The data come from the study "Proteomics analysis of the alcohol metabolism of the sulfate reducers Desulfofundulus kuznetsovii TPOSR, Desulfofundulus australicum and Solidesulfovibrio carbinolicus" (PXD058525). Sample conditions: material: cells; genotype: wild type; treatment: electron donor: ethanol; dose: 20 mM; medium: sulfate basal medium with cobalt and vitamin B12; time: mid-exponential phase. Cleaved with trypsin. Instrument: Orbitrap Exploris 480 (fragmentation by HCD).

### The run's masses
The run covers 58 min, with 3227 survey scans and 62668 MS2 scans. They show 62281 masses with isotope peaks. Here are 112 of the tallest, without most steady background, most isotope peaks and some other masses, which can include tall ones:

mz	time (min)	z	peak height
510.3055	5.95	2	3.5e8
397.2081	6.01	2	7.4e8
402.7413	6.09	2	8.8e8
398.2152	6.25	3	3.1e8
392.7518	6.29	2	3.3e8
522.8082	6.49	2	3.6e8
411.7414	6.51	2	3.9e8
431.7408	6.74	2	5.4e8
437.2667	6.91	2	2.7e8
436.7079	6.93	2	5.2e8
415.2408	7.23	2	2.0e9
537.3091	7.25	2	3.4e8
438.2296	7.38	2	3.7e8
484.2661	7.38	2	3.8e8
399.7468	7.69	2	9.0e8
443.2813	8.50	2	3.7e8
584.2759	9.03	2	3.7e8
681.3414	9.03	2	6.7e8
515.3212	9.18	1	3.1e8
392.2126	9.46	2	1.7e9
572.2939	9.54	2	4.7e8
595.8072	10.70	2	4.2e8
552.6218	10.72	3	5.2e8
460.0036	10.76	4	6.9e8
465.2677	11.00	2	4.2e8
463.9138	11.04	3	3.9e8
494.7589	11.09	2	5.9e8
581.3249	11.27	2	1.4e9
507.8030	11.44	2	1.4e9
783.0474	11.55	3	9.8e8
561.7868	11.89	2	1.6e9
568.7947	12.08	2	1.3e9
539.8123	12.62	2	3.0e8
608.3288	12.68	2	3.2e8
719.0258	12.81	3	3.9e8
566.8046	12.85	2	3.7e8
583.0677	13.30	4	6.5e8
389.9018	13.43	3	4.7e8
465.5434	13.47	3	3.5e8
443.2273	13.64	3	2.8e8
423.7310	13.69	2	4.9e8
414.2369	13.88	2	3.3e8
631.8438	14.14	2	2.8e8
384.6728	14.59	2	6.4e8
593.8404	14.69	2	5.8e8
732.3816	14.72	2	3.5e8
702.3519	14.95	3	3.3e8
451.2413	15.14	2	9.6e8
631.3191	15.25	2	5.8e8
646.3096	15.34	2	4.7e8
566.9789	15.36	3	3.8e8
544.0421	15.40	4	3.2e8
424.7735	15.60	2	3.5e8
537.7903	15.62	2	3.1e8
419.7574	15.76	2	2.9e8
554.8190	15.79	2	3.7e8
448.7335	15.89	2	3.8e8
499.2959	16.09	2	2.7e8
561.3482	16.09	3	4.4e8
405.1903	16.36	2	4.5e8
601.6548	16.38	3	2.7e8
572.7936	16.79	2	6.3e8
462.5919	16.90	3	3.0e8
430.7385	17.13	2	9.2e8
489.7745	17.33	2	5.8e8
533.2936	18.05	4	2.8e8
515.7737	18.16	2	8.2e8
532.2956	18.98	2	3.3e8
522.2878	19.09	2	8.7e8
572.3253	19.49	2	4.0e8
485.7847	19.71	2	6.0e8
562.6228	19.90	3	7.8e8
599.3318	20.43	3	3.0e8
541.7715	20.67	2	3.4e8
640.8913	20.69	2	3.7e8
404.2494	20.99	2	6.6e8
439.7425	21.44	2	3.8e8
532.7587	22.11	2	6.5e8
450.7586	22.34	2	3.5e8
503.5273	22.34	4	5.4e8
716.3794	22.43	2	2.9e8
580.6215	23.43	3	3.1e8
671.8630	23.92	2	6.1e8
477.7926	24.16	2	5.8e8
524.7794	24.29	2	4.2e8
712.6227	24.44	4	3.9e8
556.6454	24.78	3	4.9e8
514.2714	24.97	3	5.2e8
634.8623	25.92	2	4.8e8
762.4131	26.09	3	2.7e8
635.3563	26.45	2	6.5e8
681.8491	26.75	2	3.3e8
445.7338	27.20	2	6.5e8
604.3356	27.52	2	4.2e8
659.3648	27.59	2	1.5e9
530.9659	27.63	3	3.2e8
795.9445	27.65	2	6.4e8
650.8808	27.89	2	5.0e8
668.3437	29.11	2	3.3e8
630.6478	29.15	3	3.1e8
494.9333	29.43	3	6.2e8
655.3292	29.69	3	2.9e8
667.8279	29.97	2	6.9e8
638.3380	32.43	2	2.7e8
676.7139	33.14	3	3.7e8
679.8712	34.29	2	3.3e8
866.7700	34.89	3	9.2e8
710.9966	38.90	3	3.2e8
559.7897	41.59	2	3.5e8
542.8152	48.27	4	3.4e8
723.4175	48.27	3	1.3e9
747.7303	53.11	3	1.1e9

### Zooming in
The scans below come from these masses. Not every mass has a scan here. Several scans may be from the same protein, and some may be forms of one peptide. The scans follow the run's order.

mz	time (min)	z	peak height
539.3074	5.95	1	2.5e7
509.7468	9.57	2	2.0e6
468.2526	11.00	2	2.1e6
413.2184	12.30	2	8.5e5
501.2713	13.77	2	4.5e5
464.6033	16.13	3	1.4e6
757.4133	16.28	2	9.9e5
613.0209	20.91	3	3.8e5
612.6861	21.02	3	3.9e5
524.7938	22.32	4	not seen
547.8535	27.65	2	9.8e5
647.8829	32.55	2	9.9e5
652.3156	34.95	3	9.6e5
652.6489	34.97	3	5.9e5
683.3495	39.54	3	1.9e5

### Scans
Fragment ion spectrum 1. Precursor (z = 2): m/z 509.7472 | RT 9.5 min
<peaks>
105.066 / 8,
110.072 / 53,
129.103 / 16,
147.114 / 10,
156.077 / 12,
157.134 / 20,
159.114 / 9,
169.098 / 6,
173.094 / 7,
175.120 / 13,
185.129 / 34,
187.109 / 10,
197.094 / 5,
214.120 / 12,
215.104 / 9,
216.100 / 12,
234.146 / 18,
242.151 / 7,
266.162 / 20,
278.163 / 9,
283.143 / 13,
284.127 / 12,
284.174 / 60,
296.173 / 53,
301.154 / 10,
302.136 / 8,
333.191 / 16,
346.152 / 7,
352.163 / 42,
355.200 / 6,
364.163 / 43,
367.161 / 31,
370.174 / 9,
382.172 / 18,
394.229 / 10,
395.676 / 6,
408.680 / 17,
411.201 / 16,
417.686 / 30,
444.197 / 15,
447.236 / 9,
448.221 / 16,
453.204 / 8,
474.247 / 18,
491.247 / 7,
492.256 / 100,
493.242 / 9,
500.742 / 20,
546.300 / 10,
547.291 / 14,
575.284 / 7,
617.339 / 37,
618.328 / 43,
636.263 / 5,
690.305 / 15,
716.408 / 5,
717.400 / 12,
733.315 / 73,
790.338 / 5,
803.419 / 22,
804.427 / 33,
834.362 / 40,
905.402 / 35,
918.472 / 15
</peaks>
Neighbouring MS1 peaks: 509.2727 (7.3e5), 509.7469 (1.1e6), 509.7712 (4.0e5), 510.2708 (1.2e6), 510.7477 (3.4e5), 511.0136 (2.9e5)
Putative IDs:
1) SQLDEAEAR (confidence 0.50)
Protein: Efflux transporter periplasmic adaptor subunit (C3Y92_12565, A0A4P6HLE2, Solidesulfovibrio carbinolicus), if the peptide is right
Fragment assignments:
- 175.12: y1
- 575.28: y5
- 690.31: y6
- 216.10: b2
- 500.74: parent-H2O 2+
Probable second peptide in the scan: VNSVAVNASR [z=2] - b2 214.12, y3 333.19, y5 546.30, y6 617.34, y7 716.41

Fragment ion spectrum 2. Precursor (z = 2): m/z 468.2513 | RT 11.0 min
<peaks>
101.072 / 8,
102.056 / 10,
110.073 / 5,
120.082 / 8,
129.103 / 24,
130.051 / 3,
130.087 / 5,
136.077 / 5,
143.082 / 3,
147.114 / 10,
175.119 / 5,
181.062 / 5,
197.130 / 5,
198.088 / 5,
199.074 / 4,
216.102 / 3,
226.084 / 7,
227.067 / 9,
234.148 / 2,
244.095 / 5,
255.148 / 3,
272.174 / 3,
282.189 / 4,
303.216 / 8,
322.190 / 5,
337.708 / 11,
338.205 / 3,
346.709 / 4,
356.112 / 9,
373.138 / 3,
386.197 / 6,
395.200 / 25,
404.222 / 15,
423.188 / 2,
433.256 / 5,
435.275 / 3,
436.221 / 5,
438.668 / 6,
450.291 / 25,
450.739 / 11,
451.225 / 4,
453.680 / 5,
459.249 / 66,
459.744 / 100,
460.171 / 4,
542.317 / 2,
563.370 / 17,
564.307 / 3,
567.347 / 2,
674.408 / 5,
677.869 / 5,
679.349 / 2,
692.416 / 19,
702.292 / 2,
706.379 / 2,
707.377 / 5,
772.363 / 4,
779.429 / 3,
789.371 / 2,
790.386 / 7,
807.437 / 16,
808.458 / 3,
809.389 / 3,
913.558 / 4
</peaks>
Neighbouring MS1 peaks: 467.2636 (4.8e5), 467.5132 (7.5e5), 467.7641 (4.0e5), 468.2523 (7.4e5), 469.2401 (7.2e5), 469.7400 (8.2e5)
Putative IDs:
1) QDELFRK (confidence 0.90)
Protein: Efflux transporter periplasmic adaptor subunit (C3Y92_12565, A0A4P6HLE2, Solidesulfovibrio carbinolicus)
Fragment assignments:
- 147.11: y1
- 303.22: y2
- 450.29: y3
- 563.37: y4
- 282.19: y4 2+
- 692.42: y5
- 346.71: y5 2+
- 807.44: y6
- 404.22: y6 2+
- 244.10: b2
- 373.14: b3
- 395.20: b6 2+
- 129.10: y1-H2O
- 130.09: y1-NH3
- 433.26: y3-NH3
- 674.41: y5-H2O
- 337.71: y5-H2O 2+
- 226.08: b2-H2O
- 227.07: b2-NH3
- 356.11: b3-NH3
- 772.36: b6-NH3
- 386.20: b6-H2O 2+
- 101.07: a1
- 216.10: a2
- 459.25: parent-H2O 2+
- 459.74: parent-NH3 2+
- 102.06: imm E
- 120.08: imm F

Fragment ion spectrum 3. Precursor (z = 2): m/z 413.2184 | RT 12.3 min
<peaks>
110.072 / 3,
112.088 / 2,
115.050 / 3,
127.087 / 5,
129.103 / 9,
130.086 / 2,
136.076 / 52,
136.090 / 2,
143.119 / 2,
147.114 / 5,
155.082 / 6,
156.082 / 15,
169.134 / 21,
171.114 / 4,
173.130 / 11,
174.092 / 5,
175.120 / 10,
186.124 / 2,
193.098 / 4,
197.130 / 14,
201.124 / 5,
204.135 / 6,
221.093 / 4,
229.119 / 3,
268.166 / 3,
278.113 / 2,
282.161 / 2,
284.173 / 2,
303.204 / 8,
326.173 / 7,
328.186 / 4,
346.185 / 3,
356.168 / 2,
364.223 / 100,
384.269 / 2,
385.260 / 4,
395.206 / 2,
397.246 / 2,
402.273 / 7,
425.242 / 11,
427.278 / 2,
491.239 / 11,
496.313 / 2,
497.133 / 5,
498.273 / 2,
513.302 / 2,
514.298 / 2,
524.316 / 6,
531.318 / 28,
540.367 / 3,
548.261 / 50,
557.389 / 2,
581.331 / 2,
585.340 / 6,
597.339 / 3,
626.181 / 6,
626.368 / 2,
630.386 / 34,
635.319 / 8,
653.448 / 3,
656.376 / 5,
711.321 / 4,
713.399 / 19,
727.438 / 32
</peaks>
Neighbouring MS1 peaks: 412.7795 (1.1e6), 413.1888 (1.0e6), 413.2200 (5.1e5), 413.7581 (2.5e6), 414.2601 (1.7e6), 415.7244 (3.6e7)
Putative IDs: no confident match
Several fragments fit a peptide of similar m/z: VPVEVVGK [z=2] - y1 147.11, b2 197.13, y2 204.14, y3 303.20, y4 402.27, b4 425.24, y5 531.32, y6 630.39, y7 727.44

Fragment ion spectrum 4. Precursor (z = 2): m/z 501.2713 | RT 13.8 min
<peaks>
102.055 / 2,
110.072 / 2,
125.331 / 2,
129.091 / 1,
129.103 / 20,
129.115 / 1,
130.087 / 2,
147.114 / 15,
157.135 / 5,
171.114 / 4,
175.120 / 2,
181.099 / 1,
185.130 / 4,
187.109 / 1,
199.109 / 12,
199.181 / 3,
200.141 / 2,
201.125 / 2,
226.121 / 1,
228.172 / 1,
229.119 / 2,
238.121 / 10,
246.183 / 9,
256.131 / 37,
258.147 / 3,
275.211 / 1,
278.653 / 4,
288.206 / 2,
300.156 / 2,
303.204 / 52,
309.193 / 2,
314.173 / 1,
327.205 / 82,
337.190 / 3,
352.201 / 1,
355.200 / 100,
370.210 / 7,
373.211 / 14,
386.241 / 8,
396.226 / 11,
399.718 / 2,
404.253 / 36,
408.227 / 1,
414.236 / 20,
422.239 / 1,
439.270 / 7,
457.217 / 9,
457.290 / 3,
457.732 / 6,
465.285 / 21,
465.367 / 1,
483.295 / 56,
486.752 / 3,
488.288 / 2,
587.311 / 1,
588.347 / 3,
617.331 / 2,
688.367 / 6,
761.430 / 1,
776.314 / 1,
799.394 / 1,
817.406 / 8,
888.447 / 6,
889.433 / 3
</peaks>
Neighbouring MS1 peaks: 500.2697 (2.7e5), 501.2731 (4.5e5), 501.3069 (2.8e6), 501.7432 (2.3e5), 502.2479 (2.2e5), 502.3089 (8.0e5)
Putative IDs:
1) IAEAEAELR (confidence 0.90)
Protein: Efflux transporter periplasmic adaptor subunit (C3Y92_12565, A0A4P6HLE2, Solidesulfovibrio carbinolicus)
Fragment assignments:
- 175.12: y1
- 288.21: y2
- 488.29: y4
- 617.33: y5
- 688.37: y6
- 817.41: y7
- 888.45: y8
- 185.13: b2
- 314.17: b3
- 799.39: y7-H2O
- 157.14: a2
- 102.06: imm E
- 129.12: imm R

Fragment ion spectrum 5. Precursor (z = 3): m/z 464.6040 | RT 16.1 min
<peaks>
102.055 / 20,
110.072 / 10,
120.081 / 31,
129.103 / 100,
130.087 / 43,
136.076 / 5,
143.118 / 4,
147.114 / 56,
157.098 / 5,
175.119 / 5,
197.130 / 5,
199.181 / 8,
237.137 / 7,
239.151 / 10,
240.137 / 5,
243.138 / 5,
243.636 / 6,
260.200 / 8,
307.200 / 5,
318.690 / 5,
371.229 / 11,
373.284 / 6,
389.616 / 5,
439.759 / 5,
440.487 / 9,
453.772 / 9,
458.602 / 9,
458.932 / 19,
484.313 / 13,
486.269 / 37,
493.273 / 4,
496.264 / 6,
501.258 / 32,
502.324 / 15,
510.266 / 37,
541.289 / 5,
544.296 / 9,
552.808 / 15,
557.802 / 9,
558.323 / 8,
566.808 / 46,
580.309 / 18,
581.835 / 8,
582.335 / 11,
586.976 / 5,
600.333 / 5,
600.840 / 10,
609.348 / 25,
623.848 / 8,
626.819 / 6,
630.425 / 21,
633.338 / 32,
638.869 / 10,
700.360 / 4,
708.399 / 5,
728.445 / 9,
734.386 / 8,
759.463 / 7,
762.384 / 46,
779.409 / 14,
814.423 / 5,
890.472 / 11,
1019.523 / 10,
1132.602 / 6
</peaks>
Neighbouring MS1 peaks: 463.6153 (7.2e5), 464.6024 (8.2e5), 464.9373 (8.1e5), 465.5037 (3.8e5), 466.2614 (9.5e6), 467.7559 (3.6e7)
Putative IDs:
1) VRTEFEKELIK (confidence 0.99)
Protein: Efflux transporter periplasmic adaptor subunit (C3Y92_12565, A0A4P6HLE2, Solidesulfovibrio carbinolicus)
Fragment assignments:
- 147.11: y1
- 260.20: y2
- 373.28: y3
- 502.32: y4
- 630.43: y5
- 759.46: y6
- 453.77: y7 2+
- 486.27: b4
- 243.64: b4 2+
- 633.34: b5
- 762.38: b6
- 890.47: b7
- 1019.52: b8
- 510.27: b8 2+
- 1132.60: b9
- 566.81: b9 2+
- 129.10: y1-H2O
- 130.09: y1-NH3
- 484.31: y4-H2O
- 307.20: y5-NH3 2+
- 371.23: y6-H2O 2+
- 239.15: b2-NH3
- 501.26: b8-H2O 2+
- 557.80: b9-H2O 2+
- 734.39: a6
- 458.60: parent-H2O 3+
- 458.93: parent-NH3 3+
- 243.14: internal EL
- 102.06: imm E
- 120.08: imm F

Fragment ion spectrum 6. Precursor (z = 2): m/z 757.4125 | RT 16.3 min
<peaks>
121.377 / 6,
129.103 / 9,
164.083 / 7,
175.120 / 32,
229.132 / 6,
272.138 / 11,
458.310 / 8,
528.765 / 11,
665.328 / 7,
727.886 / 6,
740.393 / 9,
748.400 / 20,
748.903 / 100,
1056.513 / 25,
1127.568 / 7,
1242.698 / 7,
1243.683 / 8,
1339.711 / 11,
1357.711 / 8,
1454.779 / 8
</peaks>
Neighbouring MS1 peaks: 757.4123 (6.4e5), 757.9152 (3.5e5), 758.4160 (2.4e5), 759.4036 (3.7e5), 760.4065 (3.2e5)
Putative IDs:
1) RDNLVSQNEVLAR (confidence 0.90)
Protein: Efflux transporter periplasmic adaptor subunit (C3Y92_12565, A0A4P6HLE2, Solidesulfovibrio carbinolicus)
Fragment assignments:
- 175.12: y1
- 458.31: y4
- 1242.70: y11
- 1357.71: y12
- 272.14: b2
- 1056.51: b9
- 528.77: b9 2+
- 1339.71: b12
- 229.13: y2-NH3
- 748.40: parent-H2O 2+
- 748.90: parent-NH3 2+

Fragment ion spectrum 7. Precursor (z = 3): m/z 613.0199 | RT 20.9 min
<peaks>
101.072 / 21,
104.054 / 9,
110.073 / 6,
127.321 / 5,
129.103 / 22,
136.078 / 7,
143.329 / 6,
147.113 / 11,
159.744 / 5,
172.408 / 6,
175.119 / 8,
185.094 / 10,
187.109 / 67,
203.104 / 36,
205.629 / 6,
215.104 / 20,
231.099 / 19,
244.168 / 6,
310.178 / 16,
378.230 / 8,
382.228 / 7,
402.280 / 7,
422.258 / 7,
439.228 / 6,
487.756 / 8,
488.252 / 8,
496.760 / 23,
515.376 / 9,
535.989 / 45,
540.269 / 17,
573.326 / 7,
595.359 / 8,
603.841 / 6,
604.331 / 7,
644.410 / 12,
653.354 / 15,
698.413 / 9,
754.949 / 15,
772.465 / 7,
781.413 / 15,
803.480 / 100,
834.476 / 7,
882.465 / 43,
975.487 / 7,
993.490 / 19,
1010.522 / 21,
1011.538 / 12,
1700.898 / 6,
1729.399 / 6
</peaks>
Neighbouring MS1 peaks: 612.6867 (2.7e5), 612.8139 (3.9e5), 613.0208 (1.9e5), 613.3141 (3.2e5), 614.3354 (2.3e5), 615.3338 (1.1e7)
Putative IDs:
1) TEPLLRDPAAQELVKR selected as M+1 (confidence 0.99)
Protein: Peptidase M48 family protein (C3Y92_09220, A0A4P6HJK5, Solidesulfovibrio carbinolicus)
Fragment assignments:
- 175.12: y1
- 402.28: y3
- 515.38: y4
- 644.41: y5
- 772.47: y6
- 422.26: y7 2+
- 698.41: y12 2+
- 754.95: y13 2+
- 803.48: y14 2+
- 535.99: y14 3+
- 231.10: b2
- 378.23: y6-NH3 2+
- 203.10: a2
- 595.36: internal PLLRD
- 101.07: imm Q

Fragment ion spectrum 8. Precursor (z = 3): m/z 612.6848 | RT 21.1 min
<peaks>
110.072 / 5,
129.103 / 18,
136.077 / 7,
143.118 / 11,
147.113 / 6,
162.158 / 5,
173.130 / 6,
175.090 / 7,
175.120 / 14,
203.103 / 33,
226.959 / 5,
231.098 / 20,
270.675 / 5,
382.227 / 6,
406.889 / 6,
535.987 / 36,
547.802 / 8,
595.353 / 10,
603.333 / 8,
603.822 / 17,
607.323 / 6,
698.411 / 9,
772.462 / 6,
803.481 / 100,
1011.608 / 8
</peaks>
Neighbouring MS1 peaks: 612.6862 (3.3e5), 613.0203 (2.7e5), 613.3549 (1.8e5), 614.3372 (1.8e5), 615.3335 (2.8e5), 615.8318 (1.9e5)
Putative IDs:
1) TEPLLRDPAAQELVKR (confidence 0.85)
Protein: Peptidase M48 family protein (C3Y92_09220, A0A4P6HJK5, Solidesulfovibrio carbinolicus)
Fragment assignments:
- 175.12: y1
- 772.46: y6
- 1011.61: y9
- 698.41: y12 2+
- 803.48: y14 2+
- 535.99: y14 3+
- 231.10: b2
- 203.10: a2

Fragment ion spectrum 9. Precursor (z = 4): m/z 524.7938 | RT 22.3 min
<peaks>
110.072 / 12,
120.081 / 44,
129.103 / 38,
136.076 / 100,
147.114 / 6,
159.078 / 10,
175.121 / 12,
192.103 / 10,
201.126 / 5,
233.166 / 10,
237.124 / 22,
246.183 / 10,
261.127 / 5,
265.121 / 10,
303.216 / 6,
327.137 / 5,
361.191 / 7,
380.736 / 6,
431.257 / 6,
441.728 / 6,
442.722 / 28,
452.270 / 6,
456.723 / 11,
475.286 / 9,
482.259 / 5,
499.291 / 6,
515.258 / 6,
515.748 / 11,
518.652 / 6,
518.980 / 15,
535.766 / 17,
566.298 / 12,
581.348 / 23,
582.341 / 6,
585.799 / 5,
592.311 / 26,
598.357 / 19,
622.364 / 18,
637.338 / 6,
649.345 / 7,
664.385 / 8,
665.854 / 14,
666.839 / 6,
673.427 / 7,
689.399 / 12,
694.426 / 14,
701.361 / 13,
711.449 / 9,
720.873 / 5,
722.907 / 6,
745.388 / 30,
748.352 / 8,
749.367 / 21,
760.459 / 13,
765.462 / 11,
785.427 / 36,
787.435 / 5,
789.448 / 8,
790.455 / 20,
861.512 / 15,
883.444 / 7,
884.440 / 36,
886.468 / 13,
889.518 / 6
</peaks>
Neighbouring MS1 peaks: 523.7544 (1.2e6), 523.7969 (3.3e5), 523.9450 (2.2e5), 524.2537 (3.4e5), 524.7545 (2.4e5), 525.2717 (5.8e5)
Putative IDs:
1) AGGAKPVLAFLSTHPTDEKR selected as M+1 (confidence 0.90)
Protein: Peptidase M48 family protein (C3Y92_09220, A0A4P6HJK5, Solidesulfovibrio carbinolicus)
Fragment assignments:
- 175.12: y1
- 303.22: y2
- 745.39: y6
- 441.73: y7 2+
- 535.77: y9 2+
- 592.31: y10 2+
- 665.85: y11 2+
- 701.36: y12 2+
- 581.35: b7
- 694.43: b8
- 765.46: b9
- 598.36: b13-H2O 2+
- 110.07: imm H
- 120.08: imm F

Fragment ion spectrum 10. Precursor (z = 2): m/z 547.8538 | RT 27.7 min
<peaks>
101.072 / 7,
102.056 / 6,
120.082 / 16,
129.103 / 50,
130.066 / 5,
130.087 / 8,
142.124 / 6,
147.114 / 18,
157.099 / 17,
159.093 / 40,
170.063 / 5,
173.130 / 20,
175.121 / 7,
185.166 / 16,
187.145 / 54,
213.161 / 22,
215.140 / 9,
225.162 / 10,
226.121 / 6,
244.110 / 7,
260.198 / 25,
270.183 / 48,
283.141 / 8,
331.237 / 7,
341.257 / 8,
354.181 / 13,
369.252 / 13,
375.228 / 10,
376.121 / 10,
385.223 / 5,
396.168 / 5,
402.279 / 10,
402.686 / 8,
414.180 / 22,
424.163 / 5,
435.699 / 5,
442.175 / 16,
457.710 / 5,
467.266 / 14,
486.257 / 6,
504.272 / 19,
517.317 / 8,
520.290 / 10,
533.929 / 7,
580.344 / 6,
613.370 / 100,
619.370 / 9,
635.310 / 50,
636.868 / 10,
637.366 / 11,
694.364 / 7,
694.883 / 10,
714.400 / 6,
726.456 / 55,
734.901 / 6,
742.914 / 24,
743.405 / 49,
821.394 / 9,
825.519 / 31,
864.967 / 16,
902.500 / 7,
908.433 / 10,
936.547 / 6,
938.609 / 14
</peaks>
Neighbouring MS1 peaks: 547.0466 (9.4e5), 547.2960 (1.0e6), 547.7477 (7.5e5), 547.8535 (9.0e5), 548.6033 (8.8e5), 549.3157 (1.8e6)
Putative IDs:
1) GVLVIPNAALK (confidence 0.99)
Protein: Efflux transporter periplasmic adaptor subunit (C3Y92_12565, A0A4P6HLE2, Solidesulfovibrio carbinolicus)
Fragment assignments:
- 147.11: y1
- 260.20: y2
- 331.24: y3
- 613.37: y6
- 726.46: y7
- 825.52: y8
- 938.61: y9
- 157.10: b2
- 270.18: b3
- 369.25: b4
- 130.09: y1-NH3
- 129.10: a2
- 341.26: a4
- 283.14: internal PNA
- 354.18: internal PNAA
- 467.27: internal PNAAL

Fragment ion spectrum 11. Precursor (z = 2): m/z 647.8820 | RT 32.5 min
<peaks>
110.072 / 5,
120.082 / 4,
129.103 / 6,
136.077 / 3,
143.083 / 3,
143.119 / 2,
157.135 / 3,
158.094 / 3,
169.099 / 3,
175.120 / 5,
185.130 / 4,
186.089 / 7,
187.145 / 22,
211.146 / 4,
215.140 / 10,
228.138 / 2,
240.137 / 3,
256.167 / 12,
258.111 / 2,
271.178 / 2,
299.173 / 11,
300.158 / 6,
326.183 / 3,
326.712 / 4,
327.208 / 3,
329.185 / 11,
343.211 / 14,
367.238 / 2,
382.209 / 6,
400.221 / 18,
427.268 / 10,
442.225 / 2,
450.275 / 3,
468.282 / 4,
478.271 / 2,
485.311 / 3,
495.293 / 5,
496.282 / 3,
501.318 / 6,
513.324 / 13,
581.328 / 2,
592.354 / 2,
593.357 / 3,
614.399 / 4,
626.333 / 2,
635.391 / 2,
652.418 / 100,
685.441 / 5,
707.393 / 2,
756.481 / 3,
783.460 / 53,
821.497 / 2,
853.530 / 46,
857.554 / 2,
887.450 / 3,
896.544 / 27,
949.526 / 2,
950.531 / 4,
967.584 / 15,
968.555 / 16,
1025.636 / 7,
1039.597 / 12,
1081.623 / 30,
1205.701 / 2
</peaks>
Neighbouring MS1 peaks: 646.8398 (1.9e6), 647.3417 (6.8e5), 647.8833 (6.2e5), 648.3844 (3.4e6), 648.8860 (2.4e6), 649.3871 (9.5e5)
Putative IDs:
1) AALADPAALAALAR (confidence 0.99)
Protein: Glycosyltransferase family 1 protein (C3Y92_00120, A0A4V0YQB6, Solidesulfovibrio carbinolicus)
Fragment assignments:
- 175.12: y1
- 501.32: y5
- 614.40: y6
- 685.44: y7
- 756.48: y8
- 853.53: y9
- 427.27: y9 2+
- 968.56: y10
- 1039.60: y11
- 143.08: b2
- 256.17: b3
- 327.21: b4
- 158.09: y1-NH3
- 1205.70: y13-H2O
- 240.14: internal PAA
- 300.16: internal LAD
- 495.29: internal PAALAA
Probable second peptide in the scan: TLNALMPLVPAR [z=2] - b2 215.14, b3 329.19, y3 343.21, b4 400.22, y6 652.42, y7 783.46, y8 896.54, y9 967.58, y10 1081.62

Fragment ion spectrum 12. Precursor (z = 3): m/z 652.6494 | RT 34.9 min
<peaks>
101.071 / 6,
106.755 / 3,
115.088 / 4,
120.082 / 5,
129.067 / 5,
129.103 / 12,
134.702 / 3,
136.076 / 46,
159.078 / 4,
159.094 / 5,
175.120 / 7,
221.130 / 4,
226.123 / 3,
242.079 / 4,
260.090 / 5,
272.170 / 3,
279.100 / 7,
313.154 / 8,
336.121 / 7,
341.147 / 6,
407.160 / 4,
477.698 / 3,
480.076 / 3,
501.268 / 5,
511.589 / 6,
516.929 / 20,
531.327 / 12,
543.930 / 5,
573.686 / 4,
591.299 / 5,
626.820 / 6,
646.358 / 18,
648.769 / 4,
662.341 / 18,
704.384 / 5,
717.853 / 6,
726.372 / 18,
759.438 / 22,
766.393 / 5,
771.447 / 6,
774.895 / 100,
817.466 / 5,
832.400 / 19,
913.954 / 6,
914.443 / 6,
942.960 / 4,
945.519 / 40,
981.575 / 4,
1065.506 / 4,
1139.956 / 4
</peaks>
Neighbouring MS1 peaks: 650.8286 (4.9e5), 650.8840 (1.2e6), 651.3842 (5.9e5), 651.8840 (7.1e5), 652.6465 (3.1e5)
Putative IDs:
1) AGYDPQAAVTFWEGMRR selected as M+1 (confidence 0.99)
Protein: Peptidase M48 family protein (C3Y92_09220, A0A4P6HJK5, Solidesulfovibrio carbinolicus)
Fragment assignments:
- 175.12: y1
- 591.30: y9 2+
- 626.82: y10 2+
- 662.34: y11 2+
- 726.37: y12 2+
- 774.90: y13 2+
- 913.95: y15 2+
- 129.07: b2
- 407.16: b4
- 1065.51: y8-NH3
- 717.85: y12-NH3 2+
- 766.39: y13-NH3 2+
- 101.07: a2
- 226.12: internal PQ
- 279.10: internal YD
- 336.12: internal GYD
- 341.15: internal DPQ
- 120.08: imm F
- 136.08: imm Y
- 159.09: imm W

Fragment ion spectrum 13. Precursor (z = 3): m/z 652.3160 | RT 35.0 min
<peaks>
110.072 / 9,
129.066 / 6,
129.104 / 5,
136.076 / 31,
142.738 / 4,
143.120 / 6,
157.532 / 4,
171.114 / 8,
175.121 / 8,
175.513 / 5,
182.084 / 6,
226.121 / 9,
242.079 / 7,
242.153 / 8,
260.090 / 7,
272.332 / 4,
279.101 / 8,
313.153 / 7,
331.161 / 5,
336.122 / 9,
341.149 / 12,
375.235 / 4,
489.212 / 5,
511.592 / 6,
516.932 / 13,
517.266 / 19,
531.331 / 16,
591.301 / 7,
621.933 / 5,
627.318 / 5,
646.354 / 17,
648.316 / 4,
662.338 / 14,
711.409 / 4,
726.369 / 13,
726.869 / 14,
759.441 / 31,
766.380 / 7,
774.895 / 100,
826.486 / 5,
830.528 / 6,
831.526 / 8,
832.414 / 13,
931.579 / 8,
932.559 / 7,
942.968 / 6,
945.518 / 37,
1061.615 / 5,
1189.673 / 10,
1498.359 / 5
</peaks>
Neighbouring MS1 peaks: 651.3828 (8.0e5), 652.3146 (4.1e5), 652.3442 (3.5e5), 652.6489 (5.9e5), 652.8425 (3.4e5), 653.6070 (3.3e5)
Putative IDs:
1) AGYDPQAAVTFWEGMRR (confidence 0.99)
Protein: Peptidase M48 family protein (C3Y92_09220, A0A4P6HJK5, Solidesulfovibrio carbinolicus)
Fragment assignments:
- 175.12: y1
- 591.30: y9 2+
- 662.34: y11 2+
- 726.37: y12 2+
- 774.90: y13 2+
- 832.41: y14 2+
- 129.07: b2
- 766.38: y13-NH3 2+
- 242.15: internal AAV
- 336.12: internal GYD
- 341.15: internal DPQ
- 136.08: imm Y
- 726.87: y12 2+ M+1
Probable second peptide in the scan: GDSVWLDGVLSR [z=2] - b3 260.09, y3 375.24, y5 531.33, y6 646.35, y7 759.44, y8 945.52

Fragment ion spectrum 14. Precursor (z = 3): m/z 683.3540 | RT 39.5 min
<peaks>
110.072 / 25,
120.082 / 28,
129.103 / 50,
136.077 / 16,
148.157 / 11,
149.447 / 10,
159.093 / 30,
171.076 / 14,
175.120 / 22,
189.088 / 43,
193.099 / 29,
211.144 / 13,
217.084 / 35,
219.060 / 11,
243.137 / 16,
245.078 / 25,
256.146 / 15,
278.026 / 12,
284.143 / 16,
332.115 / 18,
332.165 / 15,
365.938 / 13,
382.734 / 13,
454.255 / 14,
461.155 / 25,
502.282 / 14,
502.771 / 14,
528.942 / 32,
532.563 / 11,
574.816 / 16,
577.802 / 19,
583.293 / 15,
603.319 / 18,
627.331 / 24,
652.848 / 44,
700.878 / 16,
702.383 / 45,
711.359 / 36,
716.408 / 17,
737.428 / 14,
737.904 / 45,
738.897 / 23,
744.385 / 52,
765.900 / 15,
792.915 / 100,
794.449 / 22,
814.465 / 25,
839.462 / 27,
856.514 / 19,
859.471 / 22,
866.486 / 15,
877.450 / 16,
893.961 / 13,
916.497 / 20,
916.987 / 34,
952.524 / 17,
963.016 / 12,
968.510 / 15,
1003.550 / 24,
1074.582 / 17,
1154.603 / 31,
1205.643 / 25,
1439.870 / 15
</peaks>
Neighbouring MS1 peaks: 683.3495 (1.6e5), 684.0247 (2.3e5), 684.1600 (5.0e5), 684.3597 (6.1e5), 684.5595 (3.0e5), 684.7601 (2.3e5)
Putative IDs:
1) SEDELAVVMAHEVAHALAR (confidence 0.99)
Protein: Peptidase M48 family protein (C3Y92_09220, A0A4P6HJK5, Solidesulfovibrio carbinolicus)
Fragment assignments:
- 175.12: y1
- 737.43: y7
- 866.49: y8
- 1003.55: y9
- 502.28: y9 2+
- 1074.58: y10
- 1205.64: y11
- 603.32: y11 2+
- 652.85: y12 2+
- 702.38: y13 2+
- 737.90: y14 2+
- 794.45: y15 2+
- 916.50: y17 2+
- 217.08: b2
- 332.12: b3
- 461.16: b4
- 189.09: a2
- 110.07: imm H

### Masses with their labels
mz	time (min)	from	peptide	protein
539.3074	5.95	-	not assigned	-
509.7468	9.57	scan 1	SQLDEAEAR (uncertain)	Efflux transporter periplasmic adaptor subunit (A0A4P6HLE2), if the peptide is right
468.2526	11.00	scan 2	QDELFRK	Efflux transporter periplasmic adaptor subunit (A0A4P6HLE2)
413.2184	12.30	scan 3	not assigned	-
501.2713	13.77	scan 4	IAEAEAELR	Efflux transporter periplasmic adaptor subunit (A0A4P6HLE2)
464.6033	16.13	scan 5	VRTEFEKELIK	Efflux transporter periplasmic adaptor subunit (A0A4P6HLE2)
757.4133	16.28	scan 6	RDNLVSQNEVLAR	Efflux transporter periplasmic adaptor subunit (A0A4P6HLE2)
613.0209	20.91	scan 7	TEPLLRDPAAQELVKR selected as M+1	Peptidase M48 family protein (A0A4P6HJK5)
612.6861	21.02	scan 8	TEPLLRDPAAQELVKR	Peptidase M48 family protein (A0A4P6HJK5)
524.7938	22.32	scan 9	AGGAKPVLAFLSTHPTDEKR selected as M+1	Peptidase M48 family protein (A0A4P6HJK5)
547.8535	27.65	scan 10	GVLVIPNAALK	Efflux transporter periplasmic adaptor subunit (A0A4P6HLE2)
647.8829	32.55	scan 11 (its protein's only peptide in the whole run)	AALADPAALAALAR	Glycosyltransferase family 1 protein (A0A4V0YQB6) (rests on one peptide)
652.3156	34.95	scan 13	AGYDPQAAVTFWEGMRR	Peptidase M48 family protein (A0A4P6HJK5)
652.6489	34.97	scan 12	AGYDPQAAVTFWEGMRR selected as M+1	Peptidase M48 family protein (A0A4P6HJK5)
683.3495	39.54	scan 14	SEDELAVVMAHEVAHALAR	Peptidase M48 family protein (A0A4P6HJK5)

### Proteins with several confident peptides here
- Scans 2, 4, 5, 6 and 10: 5 peptides of Efflux transporter periplasmic adaptor subunit (C3Y92_12565, A0A4P6HLE2, Solidesulfovibrio carbinolicus). These scans cover residues 126-134, 150-156, 169-181, 188-198 and 342-352 of its 422 residues. Scan 1 may belong here too.
- Scans 7, 8, 9, 12, 13 and 14: 4 peptides of Peptidase M48 family protein (C3Y92_09220, A0A4P6HJK5, Solidesulfovibrio carbinolicus). These scans cover residues 50-65, 114-132 and 201-237 of its 257 residues.